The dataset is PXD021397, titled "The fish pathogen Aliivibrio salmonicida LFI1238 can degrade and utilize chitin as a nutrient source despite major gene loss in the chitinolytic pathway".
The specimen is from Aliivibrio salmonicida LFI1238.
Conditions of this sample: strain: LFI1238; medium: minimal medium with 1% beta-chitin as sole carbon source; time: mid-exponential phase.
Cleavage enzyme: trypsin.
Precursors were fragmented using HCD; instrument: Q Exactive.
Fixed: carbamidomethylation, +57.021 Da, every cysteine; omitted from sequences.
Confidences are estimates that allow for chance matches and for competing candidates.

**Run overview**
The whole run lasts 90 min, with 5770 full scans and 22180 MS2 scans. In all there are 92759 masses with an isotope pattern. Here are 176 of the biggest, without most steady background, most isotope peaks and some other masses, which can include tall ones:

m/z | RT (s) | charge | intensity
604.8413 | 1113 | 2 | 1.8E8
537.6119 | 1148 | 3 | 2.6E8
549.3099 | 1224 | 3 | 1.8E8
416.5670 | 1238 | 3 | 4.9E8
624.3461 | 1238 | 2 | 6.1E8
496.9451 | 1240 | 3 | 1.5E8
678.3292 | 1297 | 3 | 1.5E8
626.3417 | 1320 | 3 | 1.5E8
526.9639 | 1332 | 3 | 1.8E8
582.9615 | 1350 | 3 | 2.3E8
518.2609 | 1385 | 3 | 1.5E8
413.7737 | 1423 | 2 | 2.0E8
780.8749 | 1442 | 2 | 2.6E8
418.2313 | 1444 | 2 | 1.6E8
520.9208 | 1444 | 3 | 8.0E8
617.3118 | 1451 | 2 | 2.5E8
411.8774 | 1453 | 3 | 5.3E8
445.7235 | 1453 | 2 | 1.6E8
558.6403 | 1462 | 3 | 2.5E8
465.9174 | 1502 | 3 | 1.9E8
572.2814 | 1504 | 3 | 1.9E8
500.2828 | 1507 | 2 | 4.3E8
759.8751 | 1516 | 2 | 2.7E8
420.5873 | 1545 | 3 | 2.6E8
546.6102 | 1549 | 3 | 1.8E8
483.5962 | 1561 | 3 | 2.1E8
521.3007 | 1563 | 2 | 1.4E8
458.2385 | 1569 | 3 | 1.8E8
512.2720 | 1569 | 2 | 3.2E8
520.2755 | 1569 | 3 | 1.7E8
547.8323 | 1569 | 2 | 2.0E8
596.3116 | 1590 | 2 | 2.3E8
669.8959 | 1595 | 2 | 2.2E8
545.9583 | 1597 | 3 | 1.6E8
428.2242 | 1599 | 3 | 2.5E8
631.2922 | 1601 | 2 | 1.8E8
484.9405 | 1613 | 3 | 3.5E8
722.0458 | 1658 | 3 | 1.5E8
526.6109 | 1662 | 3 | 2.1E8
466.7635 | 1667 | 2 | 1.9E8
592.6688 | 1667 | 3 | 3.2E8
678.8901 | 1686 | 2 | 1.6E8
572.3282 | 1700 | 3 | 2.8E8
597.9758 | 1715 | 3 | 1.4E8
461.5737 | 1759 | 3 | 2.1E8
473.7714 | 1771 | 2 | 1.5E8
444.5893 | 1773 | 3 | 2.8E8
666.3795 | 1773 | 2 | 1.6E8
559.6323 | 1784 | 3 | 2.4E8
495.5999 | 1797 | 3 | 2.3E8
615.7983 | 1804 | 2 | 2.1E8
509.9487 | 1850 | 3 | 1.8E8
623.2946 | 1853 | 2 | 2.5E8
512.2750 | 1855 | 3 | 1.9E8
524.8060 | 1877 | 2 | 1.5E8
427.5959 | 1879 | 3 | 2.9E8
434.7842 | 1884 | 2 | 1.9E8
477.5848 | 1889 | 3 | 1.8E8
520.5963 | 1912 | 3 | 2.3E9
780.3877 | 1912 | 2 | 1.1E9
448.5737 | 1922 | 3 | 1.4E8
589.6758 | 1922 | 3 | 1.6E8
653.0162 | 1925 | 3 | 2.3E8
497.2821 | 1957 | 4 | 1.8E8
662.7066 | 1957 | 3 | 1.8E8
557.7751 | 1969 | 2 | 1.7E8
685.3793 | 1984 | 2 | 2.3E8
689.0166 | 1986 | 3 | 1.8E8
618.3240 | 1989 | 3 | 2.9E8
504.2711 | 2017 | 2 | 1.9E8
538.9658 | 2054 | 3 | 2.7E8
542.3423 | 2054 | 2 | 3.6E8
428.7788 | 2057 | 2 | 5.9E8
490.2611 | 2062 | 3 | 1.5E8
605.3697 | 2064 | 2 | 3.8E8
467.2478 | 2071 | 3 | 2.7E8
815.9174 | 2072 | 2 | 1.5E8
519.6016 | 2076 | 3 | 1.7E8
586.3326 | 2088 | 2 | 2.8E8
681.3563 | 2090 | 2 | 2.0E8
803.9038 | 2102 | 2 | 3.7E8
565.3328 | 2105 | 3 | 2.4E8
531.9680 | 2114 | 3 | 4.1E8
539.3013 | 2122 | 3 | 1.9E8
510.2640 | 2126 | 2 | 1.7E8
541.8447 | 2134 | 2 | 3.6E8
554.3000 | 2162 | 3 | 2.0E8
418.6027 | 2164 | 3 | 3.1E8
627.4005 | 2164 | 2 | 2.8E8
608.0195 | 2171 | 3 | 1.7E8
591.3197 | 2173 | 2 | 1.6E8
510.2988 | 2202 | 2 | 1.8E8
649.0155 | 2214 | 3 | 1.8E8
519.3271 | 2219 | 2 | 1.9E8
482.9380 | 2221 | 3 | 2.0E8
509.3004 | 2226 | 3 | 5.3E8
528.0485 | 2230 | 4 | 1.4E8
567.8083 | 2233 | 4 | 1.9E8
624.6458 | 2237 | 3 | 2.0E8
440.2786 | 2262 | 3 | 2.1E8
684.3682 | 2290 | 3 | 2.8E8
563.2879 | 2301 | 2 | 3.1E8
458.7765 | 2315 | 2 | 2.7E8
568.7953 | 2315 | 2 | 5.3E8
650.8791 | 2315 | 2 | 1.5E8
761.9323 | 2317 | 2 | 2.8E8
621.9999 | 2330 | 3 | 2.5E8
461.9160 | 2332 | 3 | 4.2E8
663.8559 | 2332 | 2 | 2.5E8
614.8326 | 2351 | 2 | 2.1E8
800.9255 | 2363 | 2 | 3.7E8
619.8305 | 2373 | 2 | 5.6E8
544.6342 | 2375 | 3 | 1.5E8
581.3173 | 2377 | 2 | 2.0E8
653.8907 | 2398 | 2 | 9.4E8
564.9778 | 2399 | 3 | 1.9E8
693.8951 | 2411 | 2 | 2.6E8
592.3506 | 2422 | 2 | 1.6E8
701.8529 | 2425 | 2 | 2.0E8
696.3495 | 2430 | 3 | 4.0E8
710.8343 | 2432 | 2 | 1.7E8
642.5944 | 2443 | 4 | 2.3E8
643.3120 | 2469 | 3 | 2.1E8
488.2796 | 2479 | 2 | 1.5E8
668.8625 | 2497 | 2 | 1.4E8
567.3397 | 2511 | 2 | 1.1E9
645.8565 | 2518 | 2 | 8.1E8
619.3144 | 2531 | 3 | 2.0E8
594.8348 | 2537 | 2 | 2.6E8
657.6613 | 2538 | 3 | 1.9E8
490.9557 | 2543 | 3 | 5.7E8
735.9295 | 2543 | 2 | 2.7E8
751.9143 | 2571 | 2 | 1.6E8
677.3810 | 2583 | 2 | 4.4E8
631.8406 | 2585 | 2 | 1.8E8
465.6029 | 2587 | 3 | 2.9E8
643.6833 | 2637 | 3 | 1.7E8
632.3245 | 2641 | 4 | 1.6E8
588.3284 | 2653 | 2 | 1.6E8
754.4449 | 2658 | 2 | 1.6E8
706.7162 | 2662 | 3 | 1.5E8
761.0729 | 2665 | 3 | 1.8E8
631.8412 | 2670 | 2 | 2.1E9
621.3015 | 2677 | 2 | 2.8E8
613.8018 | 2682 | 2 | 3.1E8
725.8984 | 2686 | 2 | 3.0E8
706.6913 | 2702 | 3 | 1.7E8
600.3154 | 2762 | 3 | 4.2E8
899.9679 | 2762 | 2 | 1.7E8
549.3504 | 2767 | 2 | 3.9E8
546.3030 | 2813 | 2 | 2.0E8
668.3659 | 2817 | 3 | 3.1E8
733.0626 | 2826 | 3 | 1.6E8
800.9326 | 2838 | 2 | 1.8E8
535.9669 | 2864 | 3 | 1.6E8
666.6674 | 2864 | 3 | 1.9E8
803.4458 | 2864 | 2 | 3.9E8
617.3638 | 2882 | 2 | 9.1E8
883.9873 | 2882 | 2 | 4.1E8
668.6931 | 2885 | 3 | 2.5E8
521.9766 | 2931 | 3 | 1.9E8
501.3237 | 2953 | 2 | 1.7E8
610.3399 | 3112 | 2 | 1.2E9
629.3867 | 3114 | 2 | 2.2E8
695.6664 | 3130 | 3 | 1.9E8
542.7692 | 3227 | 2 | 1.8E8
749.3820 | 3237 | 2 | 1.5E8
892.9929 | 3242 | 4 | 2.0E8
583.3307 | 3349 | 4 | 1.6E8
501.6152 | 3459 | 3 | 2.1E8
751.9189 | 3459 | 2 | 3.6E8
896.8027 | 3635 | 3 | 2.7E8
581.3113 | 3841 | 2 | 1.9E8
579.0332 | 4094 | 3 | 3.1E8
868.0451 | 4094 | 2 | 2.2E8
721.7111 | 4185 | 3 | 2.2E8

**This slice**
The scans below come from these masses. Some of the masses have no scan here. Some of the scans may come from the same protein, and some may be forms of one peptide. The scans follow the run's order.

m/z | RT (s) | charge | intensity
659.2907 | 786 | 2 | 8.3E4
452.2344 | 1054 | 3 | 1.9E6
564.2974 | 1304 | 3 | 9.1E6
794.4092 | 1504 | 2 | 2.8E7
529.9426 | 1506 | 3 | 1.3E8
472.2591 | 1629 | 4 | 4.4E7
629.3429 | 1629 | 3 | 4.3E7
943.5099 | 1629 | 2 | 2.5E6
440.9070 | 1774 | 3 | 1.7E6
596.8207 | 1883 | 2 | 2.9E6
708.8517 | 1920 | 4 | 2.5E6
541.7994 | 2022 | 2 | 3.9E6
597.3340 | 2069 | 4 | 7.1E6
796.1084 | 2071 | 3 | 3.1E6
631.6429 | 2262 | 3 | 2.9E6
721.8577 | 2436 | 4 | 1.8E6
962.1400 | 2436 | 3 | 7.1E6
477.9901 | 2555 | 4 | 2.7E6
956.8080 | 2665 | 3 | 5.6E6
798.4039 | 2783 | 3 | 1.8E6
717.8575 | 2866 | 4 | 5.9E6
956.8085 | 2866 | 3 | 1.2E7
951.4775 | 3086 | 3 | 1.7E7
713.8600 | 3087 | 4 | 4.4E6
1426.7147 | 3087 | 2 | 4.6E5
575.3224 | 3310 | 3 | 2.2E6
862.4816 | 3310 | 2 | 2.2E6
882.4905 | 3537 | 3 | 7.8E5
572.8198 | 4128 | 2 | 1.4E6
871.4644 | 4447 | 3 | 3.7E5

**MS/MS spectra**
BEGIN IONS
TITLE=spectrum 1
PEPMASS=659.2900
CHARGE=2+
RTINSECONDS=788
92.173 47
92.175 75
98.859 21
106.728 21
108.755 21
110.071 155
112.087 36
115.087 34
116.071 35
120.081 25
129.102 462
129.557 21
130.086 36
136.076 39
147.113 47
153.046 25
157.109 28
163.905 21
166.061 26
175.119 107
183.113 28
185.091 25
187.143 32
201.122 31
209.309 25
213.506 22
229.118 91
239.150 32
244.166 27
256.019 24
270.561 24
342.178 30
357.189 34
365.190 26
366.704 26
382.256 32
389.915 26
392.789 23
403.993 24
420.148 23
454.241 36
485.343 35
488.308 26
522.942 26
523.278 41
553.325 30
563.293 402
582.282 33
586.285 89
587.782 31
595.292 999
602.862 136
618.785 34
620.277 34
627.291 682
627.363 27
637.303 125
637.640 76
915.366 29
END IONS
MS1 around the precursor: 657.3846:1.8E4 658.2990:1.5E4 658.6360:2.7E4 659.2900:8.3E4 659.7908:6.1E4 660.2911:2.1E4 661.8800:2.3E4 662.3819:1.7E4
Marked peaks: none made
Candidate peptides: not identified

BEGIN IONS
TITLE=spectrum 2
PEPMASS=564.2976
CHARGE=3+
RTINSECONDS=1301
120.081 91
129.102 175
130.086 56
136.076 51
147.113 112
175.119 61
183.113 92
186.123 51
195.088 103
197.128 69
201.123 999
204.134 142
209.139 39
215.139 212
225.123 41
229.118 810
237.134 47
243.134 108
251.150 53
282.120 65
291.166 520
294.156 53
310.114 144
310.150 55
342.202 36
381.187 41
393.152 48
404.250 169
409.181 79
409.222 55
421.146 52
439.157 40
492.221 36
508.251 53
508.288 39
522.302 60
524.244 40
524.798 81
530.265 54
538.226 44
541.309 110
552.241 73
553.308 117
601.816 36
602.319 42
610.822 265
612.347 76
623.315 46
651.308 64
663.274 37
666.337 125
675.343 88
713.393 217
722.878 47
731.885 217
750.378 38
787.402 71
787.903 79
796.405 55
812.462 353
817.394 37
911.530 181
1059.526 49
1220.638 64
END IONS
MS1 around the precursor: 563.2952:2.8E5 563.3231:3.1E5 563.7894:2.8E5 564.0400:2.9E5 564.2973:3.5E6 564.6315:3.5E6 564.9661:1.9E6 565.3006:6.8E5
Marked peaks: none made
Candidate peptides: none found

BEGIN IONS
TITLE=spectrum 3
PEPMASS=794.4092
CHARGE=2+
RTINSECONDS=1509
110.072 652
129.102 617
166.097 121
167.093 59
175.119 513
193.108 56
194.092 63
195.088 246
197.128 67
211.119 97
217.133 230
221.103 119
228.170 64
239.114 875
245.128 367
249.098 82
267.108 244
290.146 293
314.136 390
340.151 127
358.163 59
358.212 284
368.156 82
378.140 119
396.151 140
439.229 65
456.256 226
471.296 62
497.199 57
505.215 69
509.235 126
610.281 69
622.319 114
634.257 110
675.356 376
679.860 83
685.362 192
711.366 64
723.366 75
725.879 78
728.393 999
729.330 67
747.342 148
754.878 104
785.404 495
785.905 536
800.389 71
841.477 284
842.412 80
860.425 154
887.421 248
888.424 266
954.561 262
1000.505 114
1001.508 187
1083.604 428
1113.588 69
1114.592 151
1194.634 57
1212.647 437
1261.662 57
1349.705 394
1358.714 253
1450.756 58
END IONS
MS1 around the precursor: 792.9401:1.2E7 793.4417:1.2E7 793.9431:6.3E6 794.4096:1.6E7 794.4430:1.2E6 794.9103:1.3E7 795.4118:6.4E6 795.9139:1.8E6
Marked peaks:
175.119,y1 +R
290.146,y2 +D
728.393,y6
841.477,y7 +I
954.561,y8 +L
1083.604,y9 +E
1212.647,y10 +E
1349.705,y11 +H
675.356,y11^2
1450.756,y12 +T
725.879,y12^2
239.114,b2 +HT
505.215,b4 +HE
634.257,b5 +E
747.342,b6 +L
860.425,b7 +I
711.366,y6-NH3
1194.634,y10-H2O
221.103,b2-H2O
358.163,b3-H2O
729.330,b6-H2O
842.412,b7-H2O
211.119,a2
785.404,precursor-H2O^2
197.128,internal-PV
249.098,internal-HE-H2O
267.108,internal-HE
368.156,internal-THE
378.140,internal-HEE-H2O
396.151,internal-HEE
497.199,internal-THEE
509.235,internal-HEEL
110.072,H immonium
785.905,precursor-H2O^2 iso1
Candidate peptides: {"HTHEELIPVLEDR": "firm"}
Protein: Phospho-2-dehydro-3-deoxyheptonate aldolase (aroF, B6EGC3)
Likely interfering peptide: VKPFLISDGATPPSR, charge 2, m/z 792.94; its peaks: b2 228.170, y4 456.256, y7 685.362, y8 800.389, y9 887.421, y10 1000.505, y11 1113.588

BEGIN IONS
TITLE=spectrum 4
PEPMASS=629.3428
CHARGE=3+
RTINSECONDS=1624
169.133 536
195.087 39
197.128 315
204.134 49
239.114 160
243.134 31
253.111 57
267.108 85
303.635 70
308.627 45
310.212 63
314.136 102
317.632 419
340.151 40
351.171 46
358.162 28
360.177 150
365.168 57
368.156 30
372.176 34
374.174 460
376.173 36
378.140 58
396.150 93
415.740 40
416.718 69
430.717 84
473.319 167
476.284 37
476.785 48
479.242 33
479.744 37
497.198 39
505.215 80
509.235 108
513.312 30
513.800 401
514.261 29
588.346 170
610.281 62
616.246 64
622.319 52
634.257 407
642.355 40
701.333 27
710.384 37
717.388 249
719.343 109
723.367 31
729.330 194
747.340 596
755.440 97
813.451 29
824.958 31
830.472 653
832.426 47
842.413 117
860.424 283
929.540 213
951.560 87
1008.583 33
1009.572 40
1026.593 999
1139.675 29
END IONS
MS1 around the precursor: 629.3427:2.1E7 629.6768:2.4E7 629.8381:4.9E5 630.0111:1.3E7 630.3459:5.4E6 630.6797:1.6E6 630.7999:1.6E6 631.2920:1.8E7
Relative to scan 3, this peptide measures about 298.20 Da heavier. The peaks in common include that scan's b2, b4, b5, b6 and b7. Moved by the same mass: scan 3's y1 to 473.319 (y4 here), y2 to 588.346 (y5 here), y6 to 1026.593 (y9 here), y7 to 1139.675 (y10 here).
Marked peaks:
204.134,y2 +KG
473.319,y4 +RL
588.346,y5 +D
717.388,y6 +E
830.472,y7 +L
415.740,y7^2
929.540,y8 +V
1026.593,y9 +P
513.800,y9^2
1139.675,y10 +I
239.114,b2 +HT
376.173,b3 +H
505.215,b4 +E
253.111,b4^2
634.257,b5 +E
317.632,b5^2
747.340,b6 +L
374.174,b6^2
860.424,b7 +I
430.717,b7^2
479.242,b8^2 +P
813.451,y7-NH3
1008.583,y9-H2O
1009.572,y9-NH3
358.162,b3-H2O
616.246,b5-H2O
308.627,b5-H2O^2
729.330,b6-H2O
365.168,b6-H2O^2
842.413,b7-H2O
719.343,a6
832.426,a7
169.133,internal-PV-CO
197.128,internal-PV
243.134,internal-EL
267.108,internal-HE
310.212,internal-IPV
368.156,internal-THE
372.176,internal-EEL
378.140,internal-HEE-H2O
396.150,internal-HEE
497.198,internal-THEE
509.235,internal-HEEL
513.312,internal-DRLK
514.261,internal-LEDR
710.384,internal-PVLEDR
479.744,b8^2 iso1
Candidate peptides: {"HTHEELIPVLEDRLKG": "firm"}
Protein: Phospho-2-dehydro-3-deoxyheptonate aldolase (aroF, B6EGC3)

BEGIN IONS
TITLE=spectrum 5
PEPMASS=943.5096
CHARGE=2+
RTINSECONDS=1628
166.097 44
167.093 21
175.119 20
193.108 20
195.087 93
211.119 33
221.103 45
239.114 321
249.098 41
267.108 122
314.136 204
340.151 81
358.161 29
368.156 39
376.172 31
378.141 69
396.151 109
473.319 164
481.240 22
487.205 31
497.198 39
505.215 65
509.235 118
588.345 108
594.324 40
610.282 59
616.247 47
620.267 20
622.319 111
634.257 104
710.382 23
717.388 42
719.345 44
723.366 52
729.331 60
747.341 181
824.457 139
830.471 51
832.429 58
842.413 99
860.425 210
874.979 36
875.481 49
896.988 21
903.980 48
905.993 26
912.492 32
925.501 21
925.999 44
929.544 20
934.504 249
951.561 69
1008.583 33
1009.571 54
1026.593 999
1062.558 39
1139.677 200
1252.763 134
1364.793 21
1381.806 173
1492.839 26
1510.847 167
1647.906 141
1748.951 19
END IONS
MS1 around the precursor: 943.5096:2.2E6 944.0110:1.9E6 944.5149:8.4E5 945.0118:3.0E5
The same neutral mass as scan 4, in a different charge state and at about the same time. Recurring here: that scan's b7, y4, y5, y6, y7, y8, y9 and y10.
Marked peaks:
473.319,y4
588.345,y5 +D
717.388,y6 +E
830.471,y7 +L
929.544,y8 +V
1026.593,y9 +P
1139.677,y10 +I
1252.763,y11 +L
1381.806,y12 +E
1510.847,y13 +E
1647.906,y14 +H
824.457,y14^2
1748.951,y15 +T
874.979,y15^2
239.114,b2 +HT
376.172,b3 +H
505.215,b4 +E
634.257,b5 +E
747.341,b6 +L
860.425,b7 +I
905.993,b15^2
1008.583,y9-H2O
1009.571,y9-NH3
1492.839,y13-H2O
221.103,b2-H2O
358.161,b3-H2O
487.205,b4-H2O
616.247,b5-H2O
729.331,b6-H2O
842.413,b7-H2O
896.988,b15-H2O^2
211.119,a2
719.345,a6
832.429,a7
934.504,precursor-H2O^2
249.098,internal-HE-H2O
267.108,internal-HE
368.156,internal-THE
378.141,internal-HEE-H2O
396.151,internal-HEE
497.198,internal-THEE
509.235,internal-HEEL
710.382,internal-PVLEDR
875.481,y15^2 iso1
Candidate peptides: {"HTHEELIPVLEDRLKG": "firm"}
Protein: Phospho-2-dehydro-3-deoxyheptonate aldolase (aroF, B6EGC3)

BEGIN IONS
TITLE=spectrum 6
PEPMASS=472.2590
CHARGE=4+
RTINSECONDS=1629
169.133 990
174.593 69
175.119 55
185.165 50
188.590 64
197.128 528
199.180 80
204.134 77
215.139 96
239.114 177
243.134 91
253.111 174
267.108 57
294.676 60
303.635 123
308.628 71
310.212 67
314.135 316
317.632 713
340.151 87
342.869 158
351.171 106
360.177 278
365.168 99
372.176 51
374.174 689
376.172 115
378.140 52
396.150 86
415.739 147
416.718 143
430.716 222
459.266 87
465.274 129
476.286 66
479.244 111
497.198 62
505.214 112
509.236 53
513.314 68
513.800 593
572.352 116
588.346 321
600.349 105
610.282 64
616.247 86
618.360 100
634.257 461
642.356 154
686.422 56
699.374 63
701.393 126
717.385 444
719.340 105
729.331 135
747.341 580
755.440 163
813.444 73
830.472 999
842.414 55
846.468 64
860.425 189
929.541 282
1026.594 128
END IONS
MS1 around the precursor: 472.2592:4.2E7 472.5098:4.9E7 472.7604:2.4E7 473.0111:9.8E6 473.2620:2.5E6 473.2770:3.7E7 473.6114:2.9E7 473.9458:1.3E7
Same neutral mass as scan 4, in a different charge state and at about the same time. Shared peaks include that scan's y2, y5, y6, y7, y7^2, y8, y9 and y9^2.
Marked peaks:
204.134,y2 +KG
588.346,y5 +DRL
294.676,y5^2
717.385,y6 +E
830.472,y7 +L
415.739,y7^2
929.541,y8 +V
465.274,y8^2
1026.594,y9 +P
513.800,y9^2
342.869,y9^3
239.114,b2 +HT
376.172,b3 +H
188.590,b3^2
505.214,b4 +E
253.111,b4^2
634.257,b5 +E
317.632,b5^2
747.341,b6 +L
374.174,b6^2
860.425,b7 +I
430.716,b7^2
479.244,b8^2 +P
699.374,y6-H2O
813.444,y7-NH3
616.247,b5-H2O
308.628,b5-H2O^2
729.331,b6-H2O
365.168,b6-H2O^2
842.414,b7-H2O
169.133,internal-PV-CO
197.128,internal-PV
215.139,internal-EL-CO
243.134,internal-EL
267.108,internal-HE
310.212,internal-IPV
372.176,internal-EEL
378.140,internal-HEE-H2O
396.150,internal-HEE
497.198,internal-THEE
509.236,internal-HEEL
513.314,internal-DRLK
Candidate peptides: {"HTHEELIPVLEDRLKG": "firm"}
Protein: Phospho-2-dehydro-3-deoxyheptonate aldolase (aroF, B6EGC3)

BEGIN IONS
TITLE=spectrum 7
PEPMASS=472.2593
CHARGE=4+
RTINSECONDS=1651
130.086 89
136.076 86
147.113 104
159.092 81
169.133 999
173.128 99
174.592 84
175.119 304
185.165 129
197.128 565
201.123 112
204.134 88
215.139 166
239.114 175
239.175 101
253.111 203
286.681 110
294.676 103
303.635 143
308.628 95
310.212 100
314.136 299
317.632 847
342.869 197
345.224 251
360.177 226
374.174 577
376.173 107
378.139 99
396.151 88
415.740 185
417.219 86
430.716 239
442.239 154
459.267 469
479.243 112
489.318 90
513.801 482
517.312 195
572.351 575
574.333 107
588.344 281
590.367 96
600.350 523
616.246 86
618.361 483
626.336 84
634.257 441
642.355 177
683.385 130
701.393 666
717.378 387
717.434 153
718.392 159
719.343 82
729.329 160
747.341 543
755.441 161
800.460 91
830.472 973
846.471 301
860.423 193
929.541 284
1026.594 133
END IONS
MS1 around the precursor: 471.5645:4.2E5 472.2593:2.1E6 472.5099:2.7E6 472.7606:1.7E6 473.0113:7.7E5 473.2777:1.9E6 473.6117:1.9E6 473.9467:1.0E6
Same precursor as scan 6 and at about the same time. Recurring here: scan 6's y5, y5^2, y7, y7^2, y8, y9, y9^2 and y9^3.
Marked peaks:
204.134,y2 +KG
588.344,y5 +DRL
294.676,y5^2
830.472,y7 +LE
415.740,y7^2
929.541,y8 +V
1026.594,y9 +P
513.801,y9^2
342.869,y9^3
239.114,b2 +HT
376.173,b3 +H
253.111,b4^2 +E
634.257,b5 +E
317.632,b5^2
747.341,b6 +L
374.174,b6^2
860.423,b7 +I
430.716,b7^2
479.243,b8^2 +P
616.246,b5-H2O
308.628,b5-H2O^2
729.329,b6-H2O
719.343,a6
169.133,internal-PV-CO
197.128,internal-PV
310.212,internal-IPV
378.139,internal-HEE-H2O
396.151,internal-HEE
Candidate peptides: {"HTHEELIPVLEDRLKG": "firm"}
Protein: Phospho-2-dehydro-3-deoxyheptonate aldolase (aroF, B6EGC3)

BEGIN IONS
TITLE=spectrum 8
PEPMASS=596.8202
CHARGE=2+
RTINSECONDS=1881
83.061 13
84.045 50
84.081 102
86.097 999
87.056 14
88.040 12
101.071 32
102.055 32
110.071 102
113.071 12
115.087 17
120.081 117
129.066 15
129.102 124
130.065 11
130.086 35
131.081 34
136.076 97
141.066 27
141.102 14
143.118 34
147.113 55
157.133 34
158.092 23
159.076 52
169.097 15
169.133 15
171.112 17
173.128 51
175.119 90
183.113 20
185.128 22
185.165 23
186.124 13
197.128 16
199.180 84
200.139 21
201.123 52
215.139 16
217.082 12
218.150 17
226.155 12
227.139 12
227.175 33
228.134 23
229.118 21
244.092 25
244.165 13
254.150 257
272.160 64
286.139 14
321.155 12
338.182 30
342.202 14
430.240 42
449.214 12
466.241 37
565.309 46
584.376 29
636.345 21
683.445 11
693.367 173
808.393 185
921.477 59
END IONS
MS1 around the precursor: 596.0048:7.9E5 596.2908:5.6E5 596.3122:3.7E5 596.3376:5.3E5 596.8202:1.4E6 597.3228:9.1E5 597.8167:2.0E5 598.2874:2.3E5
Marked peaks:
175.119,y1 +R
338.182,y2 +Y
466.241,y3 +Q
565.309,y4 +V
636.345,y5 +A
693.367,y6 +G
808.393,y7 +D
921.477,y8 +L
159.076,b2 +AS
272.160,b3 +L
158.092,y1-NH3
321.155,y2-NH3
449.214,y3-NH3
141.066,b2-H2O
254.150,b3-H2O
131.081,a2
244.165,a3
129.066,internal-GA
143.118,internal-AV-CO
171.112,internal-AV
173.128,internal-SL-CO
183.113,internal-SL-H2O
199.180,internal-LL-CO
200.139,internal-VQ-CO
201.123,internal-SL
227.175,internal-LL
228.134,internal-VQ
229.118,internal-LD
244.092,internal-DGA
286.139,internal-LDG
342.202,internal-LLD
84.045,Q-NH3 immonium
86.097,L/I immonium
88.040,D immonium
101.071,Q immonium
136.076,Y immonium
Candidate peptides: {"ASLLDGAVQYR": "firm"}
Protein: DUF2797 domain-containing protein (VSAL_II0658, B6ERS8)

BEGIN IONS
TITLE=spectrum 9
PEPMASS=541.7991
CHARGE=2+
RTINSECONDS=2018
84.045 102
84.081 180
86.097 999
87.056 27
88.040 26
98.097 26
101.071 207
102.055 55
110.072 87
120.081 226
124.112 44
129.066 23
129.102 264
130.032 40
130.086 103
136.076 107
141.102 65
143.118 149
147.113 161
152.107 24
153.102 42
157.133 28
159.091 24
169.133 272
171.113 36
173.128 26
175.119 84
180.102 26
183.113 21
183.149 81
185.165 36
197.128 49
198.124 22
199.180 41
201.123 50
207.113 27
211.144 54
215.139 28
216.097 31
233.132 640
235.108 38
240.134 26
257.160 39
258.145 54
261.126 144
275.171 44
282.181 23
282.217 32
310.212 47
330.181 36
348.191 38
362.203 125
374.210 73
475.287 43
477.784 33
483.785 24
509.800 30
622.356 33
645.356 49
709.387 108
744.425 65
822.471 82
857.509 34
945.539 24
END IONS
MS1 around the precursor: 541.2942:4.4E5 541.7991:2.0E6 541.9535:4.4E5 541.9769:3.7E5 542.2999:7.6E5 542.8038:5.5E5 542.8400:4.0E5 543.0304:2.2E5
Marked peaks:
147.113,y1 +K
275.171,y2 +Q
362.203,y3 +S
475.287,y4 +L
622.356,y5 +F
709.387,y6 +S
822.471,y7 +I
261.126,b2 +M[Oxidation]I
374.210,b3 +I
129.102,y1-H2O
130.086,y1-NH3
257.160,y2-H2O
258.145,y2-NH3
197.128,b2-CH4SO
310.212,b3-CH4SO
744.425,b7-CH4SO
233.132,a2
509.800,precursor-CH4SO^2
173.128,internal-IS-CO
183.113,internal-IS-H2O
201.123,internal-IS
207.113,internal-SF-CO
216.097,internal-SQ
235.108,internal-SF
330.181,internal-ISF-H2O
348.191,internal-ISF
84.045,Q-NH3 immonium
84.081,K-NH3 immonium
86.097,L/I immonium
101.071,Q immonium
120.081,F immonium
Candidate peptides: {"M[Oxidation]IISFLSQK": "firm"}
Protein: DNA-binding protein, putative plasmid partition protein (VSAL_p320_08, B6ET51)

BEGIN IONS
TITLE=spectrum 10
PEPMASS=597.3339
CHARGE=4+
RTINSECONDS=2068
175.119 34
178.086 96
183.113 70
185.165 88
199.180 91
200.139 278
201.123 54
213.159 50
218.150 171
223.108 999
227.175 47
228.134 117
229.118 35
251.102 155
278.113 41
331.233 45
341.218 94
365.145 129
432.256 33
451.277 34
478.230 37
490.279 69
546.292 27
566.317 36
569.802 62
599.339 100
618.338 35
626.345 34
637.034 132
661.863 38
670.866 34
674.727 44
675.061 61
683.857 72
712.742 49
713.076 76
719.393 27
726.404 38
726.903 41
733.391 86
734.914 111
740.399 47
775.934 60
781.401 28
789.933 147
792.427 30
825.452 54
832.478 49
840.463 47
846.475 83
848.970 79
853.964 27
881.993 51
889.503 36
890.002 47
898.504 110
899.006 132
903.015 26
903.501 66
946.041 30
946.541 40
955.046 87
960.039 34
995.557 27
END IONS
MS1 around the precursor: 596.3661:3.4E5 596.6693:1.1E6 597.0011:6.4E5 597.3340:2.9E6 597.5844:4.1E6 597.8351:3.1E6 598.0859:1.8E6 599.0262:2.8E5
Marked peaks:
218.150,y2 +AK
331.233,y3 +I
451.277,y8^2
734.914,y14^2
490.279,y14^3
792.427,y15^2 +D
848.970,y16^2 +I
898.504,y17^2 +V
599.339,y17^3
955.046,y18^2 +L
637.034,y18^3
674.727,y19^3 +L
712.742,y20^3 +N
251.102,b2 +SY
365.145,b3 +N
478.230,b4 +L
200.139,y2-H2O
201.123,y2-NH3
726.404,y14-NH3^2
840.463,y16-NH3^2
889.503,y17-H2O^2
946.041,y18-H2O^2
946.541,y18-NH3^2
223.108,a2
185.165,internal-LV-CO
199.180,internal-LL-CO
213.159,internal-LV
227.175,internal-LL
228.134,internal-NL
229.118,internal-ID
278.113,internal-YN
341.218,internal-NLL
675.061,y19^3 iso1
713.076,y20^3 iso1
726.903,y14-NH3^2 iso1
890.002,y17-H2O^2 iso1
899.006,y17^2 iso1
Candidate peptides: {"SYNLLVIDGRPAADRDSIVIAK": "firm"}
Protein: DNA-binding protein, putative plasmid partition protein (VSAL_p320_08, B6ET51)

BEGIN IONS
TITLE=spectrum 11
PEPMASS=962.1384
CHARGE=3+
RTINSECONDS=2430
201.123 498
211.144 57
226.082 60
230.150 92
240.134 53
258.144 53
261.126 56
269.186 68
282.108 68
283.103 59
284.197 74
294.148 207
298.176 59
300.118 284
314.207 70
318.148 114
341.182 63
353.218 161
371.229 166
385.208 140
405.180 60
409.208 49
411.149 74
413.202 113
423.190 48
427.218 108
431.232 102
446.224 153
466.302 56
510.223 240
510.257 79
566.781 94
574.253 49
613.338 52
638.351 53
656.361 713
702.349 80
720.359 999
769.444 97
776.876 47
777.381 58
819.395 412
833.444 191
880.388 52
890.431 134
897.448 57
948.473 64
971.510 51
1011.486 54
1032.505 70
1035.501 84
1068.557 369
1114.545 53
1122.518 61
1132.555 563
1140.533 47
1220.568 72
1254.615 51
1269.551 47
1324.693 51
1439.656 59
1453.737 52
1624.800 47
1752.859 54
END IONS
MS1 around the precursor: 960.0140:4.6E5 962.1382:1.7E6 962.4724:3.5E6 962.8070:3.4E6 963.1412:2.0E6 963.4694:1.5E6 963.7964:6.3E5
Marked peaks:
294.148,y2 +M[Oxidation]K
423.190,y3 +E
510.223,y4 +S
720.359,y6 +PL
833.444,y7 +I
948.473,y8 +D
1035.501,y9 +S
1132.555,y10 +P
566.781,y10^2
201.123,b2 +SI
314.207,b3 +I
371.229,b4 +G
1324.693,b12
1453.737,b13 +E
1624.800,b15 +GN
1752.859,b16 +Q
230.150,y2-CH4SO
405.180,y3-H2O
446.224,y4-CH4SO
656.361,y6-CH4SO
702.349,y6-H2O
769.444,y7-CH4SO
971.510,y9-CH4SO
1068.557,y10-CH4SO
1114.545,y10-H2O
353.218,b4-H2O
466.302,b5-H2O
613.338,b6-H2O
211.144,internal-IP
261.126,internal-LM[Oxidation]
282.108,internal-PSD-H2O
284.197,internal-IIG
298.176,internal-PLS
300.118,internal-PSD
318.148,internal-GLM[Oxidation]
413.202,internal-PSDI
427.218,internal-PLSE
431.232,internal-IGLM[Oxidation]
510.257,internal-PSDIP
574.253,internal-PLSEM[Oxidation]
Candidate peptides: {"SIIGLM[Oxidation]IESHLNEGNQPSDIPLSEM[Oxidation]K": "firm"}
Protein: Phospho-2-dehydro-3-deoxyheptonate aldolase (aroF, B6EGC3)

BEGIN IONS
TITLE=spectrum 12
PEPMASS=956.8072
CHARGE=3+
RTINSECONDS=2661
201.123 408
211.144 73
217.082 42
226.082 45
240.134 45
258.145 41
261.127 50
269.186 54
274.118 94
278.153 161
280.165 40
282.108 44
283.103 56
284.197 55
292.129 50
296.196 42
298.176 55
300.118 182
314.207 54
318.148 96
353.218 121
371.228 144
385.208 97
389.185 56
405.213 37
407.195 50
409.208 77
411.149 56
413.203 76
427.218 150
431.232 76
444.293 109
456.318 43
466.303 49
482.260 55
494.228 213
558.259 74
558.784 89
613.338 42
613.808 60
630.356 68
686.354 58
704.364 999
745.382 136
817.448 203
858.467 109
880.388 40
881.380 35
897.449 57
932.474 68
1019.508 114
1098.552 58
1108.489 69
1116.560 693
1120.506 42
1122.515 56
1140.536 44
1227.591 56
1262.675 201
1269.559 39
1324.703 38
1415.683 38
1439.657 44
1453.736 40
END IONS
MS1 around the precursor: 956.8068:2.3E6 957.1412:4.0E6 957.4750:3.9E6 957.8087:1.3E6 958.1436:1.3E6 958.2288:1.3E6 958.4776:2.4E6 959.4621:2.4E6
Compared with scan 11, the neutral mass is about 15.99 Da lighter. Recurring here: scan 11's b2, b3, b4, b12 and b13. Shifted by that mass: scan 11's y2 to 278.153, y3 to 407.195, y4 to 494.228, y6 to 704.364, y7 to 817.448.
Marked peaks:
278.153,y2 +MK
407.195,y3 +E
494.228,y4 +S
704.364,y6 +PL
817.448,y7 +I
932.474,y8 +D
1019.508,y9 +S
1116.560,y10 +P
558.784,y10^2
1415.683,y13 +GNQ
201.123,b2 +SI
314.207,b3 +I
371.228,b4 +G
1324.703,b12
1453.736,b13 +E
261.127,y2-NH3
389.185,y3-H2O
686.354,y6-H2O
1098.552,y10-H2O
1227.591,y11-NH3
613.808,y11-H2O^2
296.196,b3-H2O
353.218,b4-H2O
466.303,b5-H2O
613.338,b6-H2O
211.144,internal-IP
217.082,internal-ES
280.165,internal-PLS-H2O
282.108,internal-PSD-H2O
284.197,internal-IIG
298.176,internal-PLS
300.118,internal-PSD
318.148,internal-GLM[Oxidation]
413.203,internal-PSDI
427.218,internal-PLSE
431.232,internal-IGLM[Oxidation]
558.259,internal-PLSEM
Candidate peptides: {"SIIGLM[Oxidation]IESHLNEGNQPSDIPLSEMK": "firm"}
Protein: Phospho-2-dehydro-3-deoxyheptonate aldolase (aroF, B6EGC3)

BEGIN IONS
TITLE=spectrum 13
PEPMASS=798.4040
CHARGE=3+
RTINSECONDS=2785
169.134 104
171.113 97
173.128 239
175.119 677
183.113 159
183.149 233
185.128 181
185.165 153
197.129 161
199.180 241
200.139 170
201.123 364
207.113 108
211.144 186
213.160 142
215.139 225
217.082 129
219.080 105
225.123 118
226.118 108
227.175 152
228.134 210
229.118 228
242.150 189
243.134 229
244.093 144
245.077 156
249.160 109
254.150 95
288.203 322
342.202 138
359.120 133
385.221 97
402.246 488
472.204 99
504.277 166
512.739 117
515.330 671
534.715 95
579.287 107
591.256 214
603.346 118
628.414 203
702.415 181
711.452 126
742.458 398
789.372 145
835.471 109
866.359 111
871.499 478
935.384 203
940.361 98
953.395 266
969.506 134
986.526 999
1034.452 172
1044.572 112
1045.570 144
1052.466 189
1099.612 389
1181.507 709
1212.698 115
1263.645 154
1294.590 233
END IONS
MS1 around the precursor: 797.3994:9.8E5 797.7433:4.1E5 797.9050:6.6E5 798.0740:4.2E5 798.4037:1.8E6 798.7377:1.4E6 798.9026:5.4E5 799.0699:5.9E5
Marked peaks:
175.119,y1 +R
288.203,y2 +I
402.246,y3 +N
515.330,y4 +L
628.414,y5 +I
742.458,y6 +N
871.499,y7 +E
986.526,y8 +D
1099.612,y9 +L
1212.698,y10 +L
242.150,b2 +IQ
579.287,b5 +AEH
866.359,b8 +GDD
953.395,b9 +S
1052.466,b10 +V
1181.507,b11 +E
591.256,b11^2
1294.590,b12 +L
385.221,y3-NH3
969.506,y8-NH3
225.123,b2-NH3
935.384,b9-H2O
1034.452,b10-H2O
199.180,internal-LL-CO
200.139,internal-NI-CO
201.123,internal-VE-CO
215.139,internal-EL-CO
217.082,internal-DE-CO
227.175,internal-LL
228.134,internal-NI
229.118,internal-VE
243.134,internal-EL
244.093,internal-EN
245.077,internal-DE
342.202,internal-VEL
359.120,internal-DEN
472.204,internal-LDEN
Candidate peptides: {"IQAEHGDDSVELLDENILNIR": "firm"}
Protein: DUF2797 domain-containing protein (VSAL_II0658, B6ERS8)

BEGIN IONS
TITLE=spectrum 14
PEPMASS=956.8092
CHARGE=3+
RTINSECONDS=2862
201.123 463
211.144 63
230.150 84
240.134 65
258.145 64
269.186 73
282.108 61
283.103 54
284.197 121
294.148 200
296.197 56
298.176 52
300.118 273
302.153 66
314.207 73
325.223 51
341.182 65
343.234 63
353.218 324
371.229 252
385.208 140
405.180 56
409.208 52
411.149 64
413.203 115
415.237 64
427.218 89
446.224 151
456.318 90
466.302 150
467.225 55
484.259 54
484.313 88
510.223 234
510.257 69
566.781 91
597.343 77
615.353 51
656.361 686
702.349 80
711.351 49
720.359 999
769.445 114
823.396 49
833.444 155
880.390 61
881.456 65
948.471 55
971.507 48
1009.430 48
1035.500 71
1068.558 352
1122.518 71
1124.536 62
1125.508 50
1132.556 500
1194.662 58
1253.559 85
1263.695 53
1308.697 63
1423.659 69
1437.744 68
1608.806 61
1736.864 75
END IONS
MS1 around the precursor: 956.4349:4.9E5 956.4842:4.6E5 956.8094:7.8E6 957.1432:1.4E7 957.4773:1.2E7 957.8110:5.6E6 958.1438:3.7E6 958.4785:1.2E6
The same precursor as scan 12, but 3 min later. A modification may sit on another residue here, which would move the fragments between the two sites. Shared peaks include that scan's b2, b3 and b4.
Marked peaks:
294.148,y2 +M[Oxidation]K
510.223,y4 +SE
720.359,y6 +PL
833.444,y7 +I
948.471,y8 +D
1035.500,y9 +S
1132.556,y10 +P
566.781,y10^2
201.123,b2 +SI
314.207,b3 +I
371.229,b4 +G
484.313,b5 +L
615.353,b6 +M
1194.662,b11
1308.697,b12 +N
1437.744,b13 +E
1608.806,b15 +GN
1736.864,b16 +Q
230.150,y2-CH4SO
405.180,y3-H2O
446.224,y4-CH4SO
656.361,y6-CH4SO
702.349,y6-H2O
769.445,y7-CH4SO
971.507,y9-CH4SO
1068.558,y10-CH4SO
296.197,b3-H2O
353.218,b4-H2O
466.302,b5-H2O
597.343,b6-H2O
343.234,a4
456.318,a5
211.144,internal-IP
282.108,internal-PSD-H2O
284.197,internal-IIG
298.176,internal-PLS
300.118,internal-PSD
302.153,internal-GLM
413.203,internal-PSDI
415.237,internal-IGLM
427.218,internal-PLSE
467.225,internal-IESH
510.257,internal-PSDIP
Candidate peptides: {"SIIGLMIESHLNEGNQPSDIPLSEM[Oxidation]K": "firm"}
Protein: Phospho-2-dehydro-3-deoxyheptonate aldolase (aroF, B6EGC3)

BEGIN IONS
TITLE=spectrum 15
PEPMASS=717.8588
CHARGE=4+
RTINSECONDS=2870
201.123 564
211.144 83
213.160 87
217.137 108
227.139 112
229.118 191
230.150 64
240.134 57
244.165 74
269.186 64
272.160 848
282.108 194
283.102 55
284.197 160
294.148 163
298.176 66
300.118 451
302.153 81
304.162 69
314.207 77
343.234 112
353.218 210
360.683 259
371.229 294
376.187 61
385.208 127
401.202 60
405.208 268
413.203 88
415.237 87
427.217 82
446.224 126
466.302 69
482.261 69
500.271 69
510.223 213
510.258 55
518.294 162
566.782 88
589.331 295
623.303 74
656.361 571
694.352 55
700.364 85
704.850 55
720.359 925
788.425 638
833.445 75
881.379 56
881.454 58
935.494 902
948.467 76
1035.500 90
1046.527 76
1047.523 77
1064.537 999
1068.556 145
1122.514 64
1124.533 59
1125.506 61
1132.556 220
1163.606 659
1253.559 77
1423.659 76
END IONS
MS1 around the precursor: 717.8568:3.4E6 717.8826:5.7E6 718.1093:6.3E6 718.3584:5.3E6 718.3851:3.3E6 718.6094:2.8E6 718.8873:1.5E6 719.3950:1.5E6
Same neutral mass as scan 14, in a different charge state and at about the same time. The peaks in common include scan 14's y2, y4, y6, y7, y8, y9, y10 and y10^2.
Marked peaks:
294.148,y2 +M[Oxidation]K
510.223,y4 +SE
623.303,y5 +L
720.359,y6 +P
360.683,y6^2
833.445,y7 +I
948.467,y8 +D
1035.500,y9 +S
1132.556,y10 +P
566.782,y10^2
201.123,b2 +SI
314.207,b3 +I
371.229,b4 +G
230.150,y2-CH4SO
446.224,y4-CH4SO
656.361,y6-CH4SO
1068.556,y10-CH4SO
353.218,b4-H2O
466.302,b5-H2O
343.234,a4
282.108,internal-PSD-H2O
284.197,internal-IIG
298.176,internal-PLS
300.118,internal-PSD
302.153,internal-GLM
413.203,internal-PSDI
415.237,internal-IGLM
427.217,internal-PLSE
510.258,internal-PSDIP
Candidate peptides: {"SIIGLMIESHLNEGNQPSDIPLSEM[Oxidation]K": "good"}
Protein: Phospho-2-dehydro-3-deoxyheptonate aldolase (aroF, B6EGC3)
Likely interfering peptide: TGIVEFAQALTER, charge 2, m/z 717.88; its peaks: b3 272.160, y2 304.162, y3 405.208, b5 500.271, y4 518.294, y5 589.331, y7 788.425, y8 935.494, y9 1064.537, y10 1163.606

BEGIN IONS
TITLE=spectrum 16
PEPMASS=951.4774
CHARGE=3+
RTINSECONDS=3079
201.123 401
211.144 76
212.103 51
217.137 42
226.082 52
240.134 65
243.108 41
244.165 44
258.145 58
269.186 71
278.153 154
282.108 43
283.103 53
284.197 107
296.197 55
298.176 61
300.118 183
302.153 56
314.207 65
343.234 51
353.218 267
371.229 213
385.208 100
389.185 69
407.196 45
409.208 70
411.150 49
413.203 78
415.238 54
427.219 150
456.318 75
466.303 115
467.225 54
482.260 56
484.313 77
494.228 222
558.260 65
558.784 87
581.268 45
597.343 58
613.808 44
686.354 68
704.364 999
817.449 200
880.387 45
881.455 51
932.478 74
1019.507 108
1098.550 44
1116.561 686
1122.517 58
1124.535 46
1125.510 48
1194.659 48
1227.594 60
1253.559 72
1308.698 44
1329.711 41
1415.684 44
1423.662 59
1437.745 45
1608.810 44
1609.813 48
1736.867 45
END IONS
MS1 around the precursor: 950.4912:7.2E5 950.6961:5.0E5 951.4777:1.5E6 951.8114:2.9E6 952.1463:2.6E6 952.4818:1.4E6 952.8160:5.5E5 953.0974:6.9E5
Compared with scan 12, the neutral mass is about 15.99 Da lighter. Shared peaks include scan 12's y4, y6, y7, y8, y9, y10, y10^2 and y13. Shifted by that mass: scan 12's b12 to 1308.698, b13 to 1437.745.
Marked peaks:
278.153,y2 +MK
407.196,y3 +E
494.228,y4 +S
704.364,y6 +PL
817.449,y7 +I
932.478,y8 +D
1019.507,y9 +S
1116.561,y10 +P
558.784,y10^2
1415.684,y13 +GNQ
201.123,b2 +SI
314.207,b3 +I
371.229,b4 +G
484.313,b5 +L
1194.659,b11
1308.698,b12 +N
1437.745,b13 +E
1608.810,b15 +GN
1736.867,b16 +Q
389.185,y3-H2O
686.354,y6-H2O
1098.550,y10-H2O
1227.594,y11-NH3
613.808,y11-H2O^2
296.197,b3-H2O
353.218,b4-H2O
466.303,b5-H2O
597.343,b6-H2O
343.234,a4
456.318,a5
211.144,internal-IP
243.108,internal-NQ
282.108,internal-PSD-H2O
284.197,internal-IIG
298.176,internal-PLS
300.118,internal-PSD
302.153,internal-GLM
413.203,internal-PSDI
415.238,internal-IGLM
427.219,internal-PLSE
467.225,internal-IESH
558.260,internal-PLSEM
1609.813,b15 iso1
Candidate peptides: {"SIIGLMIESHLNEGNQPSDIPLSEMK": "firm"}
Protein: Phospho-2-dehydro-3-deoxyheptonate aldolase (aroF, B6EGC3)

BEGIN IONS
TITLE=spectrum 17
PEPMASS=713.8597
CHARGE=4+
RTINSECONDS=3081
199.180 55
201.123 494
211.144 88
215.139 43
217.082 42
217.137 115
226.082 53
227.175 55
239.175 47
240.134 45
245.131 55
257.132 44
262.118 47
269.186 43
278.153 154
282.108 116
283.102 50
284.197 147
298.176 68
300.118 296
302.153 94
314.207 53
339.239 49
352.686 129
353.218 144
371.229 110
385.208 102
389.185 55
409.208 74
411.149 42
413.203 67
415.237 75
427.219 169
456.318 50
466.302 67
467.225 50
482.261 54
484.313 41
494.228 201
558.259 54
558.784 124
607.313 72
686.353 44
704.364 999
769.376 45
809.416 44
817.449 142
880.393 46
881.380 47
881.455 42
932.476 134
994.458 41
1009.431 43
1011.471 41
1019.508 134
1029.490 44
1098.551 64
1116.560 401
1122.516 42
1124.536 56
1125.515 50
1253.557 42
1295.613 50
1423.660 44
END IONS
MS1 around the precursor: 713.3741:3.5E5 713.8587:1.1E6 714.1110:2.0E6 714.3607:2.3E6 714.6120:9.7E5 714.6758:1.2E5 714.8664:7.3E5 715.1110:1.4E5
The same neutral mass as scan 16, at another charge and at about the same time. Shared peaks include scan 16's y2, y4, y6, y7, y8, y9, y10 and y10^2.
Marked peaks:
278.153,y2 +MK
494.228,y4 +SE
607.313,y5 +L
704.364,y6 +P
352.686,y6^2
817.449,y7 +I
932.476,y8 +D
1019.508,y9 +S
1116.560,y10 +P
558.784,y10^2
201.123,b2 +SI
314.207,b3 +I
371.229,b4 +G
484.313,b5 +L
389.185,y3-H2O
686.353,y6-H2O
1098.551,y10-H2O
353.218,b4-H2O
466.302,b5-H2O
456.318,a5
199.180,internal-II-CO
211.144,internal-IP
217.082,internal-ES
217.137,internal-LM-CO
227.175,internal-II
245.131,internal-LM
282.108,internal-PSD-H2O
284.197,internal-IIG
298.176,internal-PLS
300.118,internal-PSD
302.153,internal-GLM
413.203,internal-PSDI
415.237,internal-IGLM
427.219,internal-PLSE
467.225,internal-IESH
558.259,internal-PLSEM
Candidate peptides: {"SIIGLMIESHLNEGNQPSDIPLSEMK": "good"}
Protein: Phospho-2-dehydro-3-deoxyheptonate aldolase (aroF, B6EGC3)

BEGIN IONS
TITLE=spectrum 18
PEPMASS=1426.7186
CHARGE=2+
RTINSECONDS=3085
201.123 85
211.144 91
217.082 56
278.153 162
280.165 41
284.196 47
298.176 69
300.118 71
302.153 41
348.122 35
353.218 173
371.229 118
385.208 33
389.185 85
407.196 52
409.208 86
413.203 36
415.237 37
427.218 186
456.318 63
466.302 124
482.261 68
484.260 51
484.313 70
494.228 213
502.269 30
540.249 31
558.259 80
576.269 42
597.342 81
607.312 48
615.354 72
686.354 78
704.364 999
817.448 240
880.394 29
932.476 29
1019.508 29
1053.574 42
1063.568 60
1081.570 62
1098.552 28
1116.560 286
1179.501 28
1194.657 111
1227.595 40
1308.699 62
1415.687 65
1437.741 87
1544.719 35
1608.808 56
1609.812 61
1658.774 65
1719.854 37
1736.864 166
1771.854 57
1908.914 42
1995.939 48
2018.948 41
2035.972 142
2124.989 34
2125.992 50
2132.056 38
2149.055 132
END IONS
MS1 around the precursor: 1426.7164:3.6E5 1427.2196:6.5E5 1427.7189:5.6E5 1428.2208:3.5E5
Same neutral mass as scan 16, at another charge and at about the same time. Recurring here: scan 16's y3, y4, y6, y7, y8, y9, y10 and y13.
Marked peaks:
278.153,y2 +MK
407.196,y3 +E
494.228,y4 +S
607.312,y5 +L
704.364,y6 +P
817.448,y7 +I
932.476,y8 +D
1019.508,y9 +S
1116.560,y10 +P
1415.687,y13 +GNQ
1544.719,y14 +E
1658.774,y15 +N
1771.854,y16 +L
1908.914,y17 +H
1995.939,y18 +S
2124.989,y19 +E
201.123,b2 +SI
371.229,b4 +IG
484.313,b5 +L
615.354,b6 +M
1081.570,b10
1194.657,b11 +L
1308.699,b12 +N
1437.741,b13 +E
1608.808,b15 +GN
1736.864,b16 +Q
2035.972,b19 +PSD
2149.055,b20 +I
389.185,y3-H2O
686.354,y6-H2O
1098.552,y10-H2O
1227.595,y11-NH3
353.218,b4-H2O
466.302,b5-H2O
597.342,b6-H2O
1063.568,b10-H2O
2018.948,b19-NH3
456.318,a5
1053.574,a10
211.144,internal-IP
217.082,internal-ES
280.165,internal-PLS-H2O
284.196,internal-IIG
298.176,internal-PLS
300.118,internal-PSD
302.153,internal-GLM
348.122,internal-SEM
413.203,internal-PSDI
415.237,internal-IGLM
427.218,internal-PLSE
558.259,internal-PLSEM
1609.812,b15 iso1
2125.992,y19 iso1
Candidate peptides: {"SIIGLMIESHLNEGNQPSDIPLSEMK": "firm"}
Protein: Phospho-2-dehydro-3-deoxyheptonate aldolase (aroF, B6EGC3)

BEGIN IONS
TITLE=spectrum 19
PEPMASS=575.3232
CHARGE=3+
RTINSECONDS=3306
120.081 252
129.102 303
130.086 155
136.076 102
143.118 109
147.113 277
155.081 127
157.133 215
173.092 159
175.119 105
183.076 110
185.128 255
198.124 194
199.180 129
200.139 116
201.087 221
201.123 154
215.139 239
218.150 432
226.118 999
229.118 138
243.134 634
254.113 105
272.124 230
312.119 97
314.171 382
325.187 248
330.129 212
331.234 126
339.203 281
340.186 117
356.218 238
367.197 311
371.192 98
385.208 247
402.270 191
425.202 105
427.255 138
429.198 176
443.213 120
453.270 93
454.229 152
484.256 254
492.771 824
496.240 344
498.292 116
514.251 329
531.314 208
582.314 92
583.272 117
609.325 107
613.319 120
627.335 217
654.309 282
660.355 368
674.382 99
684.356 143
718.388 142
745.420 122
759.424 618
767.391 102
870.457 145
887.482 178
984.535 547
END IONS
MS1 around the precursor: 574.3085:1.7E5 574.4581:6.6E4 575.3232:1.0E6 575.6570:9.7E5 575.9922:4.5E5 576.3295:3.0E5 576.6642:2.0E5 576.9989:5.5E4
Marked peaks:
147.113,y1 +K
218.150,y2 +A
331.234,y3 +I
402.270,y4 +A
531.314,y5 +E
660.355,y6 +E
759.424,y7 +V
887.482,y8 +Q
984.535,y9 +P
492.771,y9^2
201.087,b2 +EA
272.124,b3 +A
385.208,b4 +L
514.251,b5 +E
627.335,b6 +L
129.102,y1-H2O
130.086,y1-NH3
200.139,y2-H2O
201.123,y2-NH3
870.457,y8-NH3
484.256,y9-NH3^2
183.076,b2-H2O
254.113,b3-H2O
367.197,b4-H2O
496.240,b5-H2O
609.325,b6-H2O
173.092,a2
157.133,internal-AL-CO
185.128,internal-AL
198.124,internal-PQ-CO
215.139,internal-LE-CO
226.118,internal-PQ
229.118,internal-VE
243.134,internal-LE
312.119,internal-EEA-H2O
314.171,internal-ALE
325.187,internal-PQV
330.129,internal-EEA
339.203,internal-LPQ
356.218,internal-LEL
427.255,internal-ALEL
429.198,internal-VEEA
443.213,internal-EEAI
453.270,internal-ELLP
454.229,internal-PQVE
583.272,internal-PQVEE
654.309,internal-PQVEEA
Candidate peptides: {"EAALELLPQVEEAIAK": "firm"}
Protein: DUF2797 domain-containing protein (VSAL_II0658, B6ERS8)

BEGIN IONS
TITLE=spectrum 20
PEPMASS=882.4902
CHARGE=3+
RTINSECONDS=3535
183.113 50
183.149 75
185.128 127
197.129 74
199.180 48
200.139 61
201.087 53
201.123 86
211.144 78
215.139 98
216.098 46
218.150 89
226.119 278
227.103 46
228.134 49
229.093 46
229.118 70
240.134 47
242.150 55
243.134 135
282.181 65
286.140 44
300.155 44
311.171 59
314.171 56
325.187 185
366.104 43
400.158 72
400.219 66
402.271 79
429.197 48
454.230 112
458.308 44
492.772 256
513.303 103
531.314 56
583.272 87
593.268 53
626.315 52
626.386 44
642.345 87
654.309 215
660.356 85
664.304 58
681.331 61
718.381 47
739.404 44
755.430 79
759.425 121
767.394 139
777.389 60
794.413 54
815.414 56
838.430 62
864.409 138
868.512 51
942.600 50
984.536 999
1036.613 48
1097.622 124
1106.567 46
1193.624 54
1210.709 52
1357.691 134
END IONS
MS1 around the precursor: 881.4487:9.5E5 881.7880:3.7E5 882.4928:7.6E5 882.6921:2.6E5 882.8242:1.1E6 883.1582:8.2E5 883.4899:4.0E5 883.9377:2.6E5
Relative to scan 19, this peptide measures about 921.50 Da heavier. Recurring here: that scan's y2, y4, y5, y6, y7, y9 and y9^2. Moved by the same mass: scan 19's b3 to 1193.624 (b12 here).
Marked peaks:
218.150,y2 +AK
402.271,y4 +AI
531.314,y5 +E
660.356,y6 +E
759.425,y7 +V
984.536,y9 +PQ
492.772,y9^2
1097.622,y10 +L
1210.709,y11 +L
400.158,b4
681.331,b7 +PLA
794.413,b8 +L
1193.624,b12
718.381,b14^2 +LE
200.139,y2-H2O
201.123,y2-NH3
513.303,y5-H2O
642.345,y6-H2O
593.268,b6-NH3
664.304,b7-NH3
777.389,b8-NH3
183.149,internal-PL-CO
185.128,internal-LA
201.087,internal-EA
211.144,internal-PL
215.139,internal-LE-CO
226.119,internal-PQ
228.134,internal-QV
229.093,internal-NN
229.118,internal-VE
243.134,internal-LE
282.181,internal-PLA
314.171,internal-ALE
325.187,internal-NPL
400.219,internal-KEAA
429.197,internal-VEEA
454.230,internal-PQVE
583.272,internal-PQVEE
654.309,internal-PQVEEA
Candidate peptides: {"GNNNPLALKEAALELLPQVEEAIAK": "firm"}
Protein: DUF2797 domain-containing protein (VSAL_II0658, B6ERS8)

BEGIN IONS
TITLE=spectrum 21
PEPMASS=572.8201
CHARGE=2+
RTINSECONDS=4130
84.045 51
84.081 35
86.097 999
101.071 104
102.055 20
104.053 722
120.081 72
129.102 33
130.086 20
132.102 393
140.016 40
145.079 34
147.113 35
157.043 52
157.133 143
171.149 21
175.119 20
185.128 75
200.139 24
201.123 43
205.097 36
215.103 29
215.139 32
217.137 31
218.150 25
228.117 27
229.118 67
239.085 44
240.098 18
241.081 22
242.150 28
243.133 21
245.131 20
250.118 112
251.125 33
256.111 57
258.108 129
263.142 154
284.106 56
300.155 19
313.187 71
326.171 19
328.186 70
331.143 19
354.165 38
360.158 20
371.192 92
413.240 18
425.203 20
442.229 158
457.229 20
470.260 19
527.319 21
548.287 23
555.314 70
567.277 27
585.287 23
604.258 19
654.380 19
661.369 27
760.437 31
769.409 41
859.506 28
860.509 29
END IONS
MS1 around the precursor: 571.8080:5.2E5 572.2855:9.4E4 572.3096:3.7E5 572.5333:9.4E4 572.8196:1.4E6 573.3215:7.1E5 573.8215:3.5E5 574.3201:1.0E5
Marked peaks:
132.102,y1 +I
263.142,y2 +M
185.128,b2 +AI
313.187,b3 +Q
442.229,b4 +E
555.314,b5 +I
654.380,b6 +V
769.409,b7 +D
245.131,y2-H2O
425.203,b4-NH3
157.133,a2
527.319,a5
201.123,internal-DL-CO
215.103,internal-VD
215.139,internal-EI-CO
229.118,internal-DL
240.098,internal-QE-H2O
242.150,internal-IQ
243.133,internal-EI
258.108,internal-QE
328.186,internal-IVD
360.158,internal-DLM
371.192,internal-IQE
457.229,internal-EIVD
470.260,internal-QEIV
84.045,E-H2O immonium
86.097,L/I immonium
101.071,Q immonium
102.055,E immonium
104.053,M immonium
Candidate peptides: {"AIQEIVDLMI": "firm"}
Protein: DNA-binding protein, putative plasmid partition protein (VSAL_p320_08, B6ET51)

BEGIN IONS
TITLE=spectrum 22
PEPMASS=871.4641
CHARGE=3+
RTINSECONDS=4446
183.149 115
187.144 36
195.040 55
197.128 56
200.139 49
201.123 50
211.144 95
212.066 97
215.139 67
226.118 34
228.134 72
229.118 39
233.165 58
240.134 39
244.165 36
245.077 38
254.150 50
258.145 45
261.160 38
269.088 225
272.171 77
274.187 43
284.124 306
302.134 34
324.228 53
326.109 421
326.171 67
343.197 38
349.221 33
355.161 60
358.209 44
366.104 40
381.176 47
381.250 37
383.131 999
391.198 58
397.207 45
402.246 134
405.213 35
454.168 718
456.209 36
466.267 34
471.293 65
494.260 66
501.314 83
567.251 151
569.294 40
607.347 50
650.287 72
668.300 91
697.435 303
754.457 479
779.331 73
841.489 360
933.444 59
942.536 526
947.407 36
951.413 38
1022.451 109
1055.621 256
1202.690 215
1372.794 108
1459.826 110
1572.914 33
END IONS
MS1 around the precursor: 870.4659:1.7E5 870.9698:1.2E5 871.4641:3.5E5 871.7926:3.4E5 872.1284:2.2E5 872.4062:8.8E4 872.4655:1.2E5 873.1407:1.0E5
Marked peaks: none made
Candidate peptides: unidentified

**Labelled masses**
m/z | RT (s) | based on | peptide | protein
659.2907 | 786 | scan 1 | not assigned | -
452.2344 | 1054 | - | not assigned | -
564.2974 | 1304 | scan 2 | not assigned | -
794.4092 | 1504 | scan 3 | HTHEELIPVLEDR | aroF
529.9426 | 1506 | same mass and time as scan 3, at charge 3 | HTHEELIPVLEDR | aroF
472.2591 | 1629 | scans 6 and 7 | HTHEELIPVLEDRLKG | aroF
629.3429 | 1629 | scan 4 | HTHEELIPVLEDRLKG | aroF
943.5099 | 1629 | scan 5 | HTHEELIPVLEDRLKG | aroF
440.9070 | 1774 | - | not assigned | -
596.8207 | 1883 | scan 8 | ASLLDGAVQYR | DUF2797 domain-containing protein (B6ERS8)
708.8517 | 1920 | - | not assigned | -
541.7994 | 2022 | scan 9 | M[Oxidation]IISFLSQK | DNA-binding protein, putative plasmid partition protein (B6ET51)
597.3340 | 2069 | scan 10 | SYNLLVIDGRPAADRDSIVIAK | DNA-binding protein, putative plasmid partition protein (B6ET51)
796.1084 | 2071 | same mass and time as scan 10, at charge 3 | SYNLLVIDGRPAADRDSIVIAK | DNA-binding protein, putative plasmid partition protein (B6ET51)
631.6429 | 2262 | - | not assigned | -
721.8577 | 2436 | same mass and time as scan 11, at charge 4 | SIIGLM[Oxidation]IESHLNEGNQPSDIPLSEM[Oxidation]K | aroF
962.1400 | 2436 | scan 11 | SIIGLM[Oxidation]IESHLNEGNQPSDIPLSEM[Oxidation]K | aroF
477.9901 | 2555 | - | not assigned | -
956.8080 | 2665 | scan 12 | SIIGLM[Oxidation]IESHLNEGNQPSDIPLSEMK | aroF
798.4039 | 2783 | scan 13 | IQAEHGDDSVELLDENILNIR | DUF2797 domain-containing protein (B6ERS8)
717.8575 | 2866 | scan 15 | SIIGLMIESHLNEGNQPSDIPLSEM[Oxidation]K | aroF
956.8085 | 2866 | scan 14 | SIIGLMIESHLNEGNQPSDIPLSEM[Oxidation]K | aroF
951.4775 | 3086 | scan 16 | SIIGLMIESHLNEGNQPSDIPLSEMK | aroF
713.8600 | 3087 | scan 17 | SIIGLMIESHLNEGNQPSDIPLSEMK | aroF
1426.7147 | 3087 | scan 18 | SIIGLMIESHLNEGNQPSDIPLSEMK | aroF
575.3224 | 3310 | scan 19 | EAALELLPQVEEAIAK | DUF2797 domain-containing protein (B6ERS8)
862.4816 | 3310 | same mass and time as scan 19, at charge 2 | EAALELLPQVEEAIAK | DUF2797 domain-containing protein (B6ERS8)
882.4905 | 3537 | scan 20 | GNNNPLALKEAALELLPQVEEAIAK | DUF2797 domain-containing protein (B6ERS8)
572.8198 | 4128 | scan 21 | AIQEIVDLMI | DNA-binding protein, putative plasmid partition protein (B6ET51)
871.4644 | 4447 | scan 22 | not assigned | -

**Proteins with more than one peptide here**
- Scans 3, 4, 5, 6, 7, 11, 12, 14, 15, 16, 17 and 18: 3 peptides of Phospho-2-dehydro-3-deoxyheptonate aldolase (aroF, B6EGC3). These scans cover residues 296-321 and 342-357 of its 357 residues.
- Scans 8, 13, 19 and 20: 4 peptides of DUF2797 domain-containing protein (VSAL_II0658, B6ERS8). These scans cover residues 14-24 and 176-221 of its 275 residues.
- Scans 9, 10 and 21: 3 peptides of DNA-binding protein, putative plasmid partition protein (VSAL_p320_08, B6ET51). These scans cover residues 6-14, 82-103 and 202-211 of its 211 residues.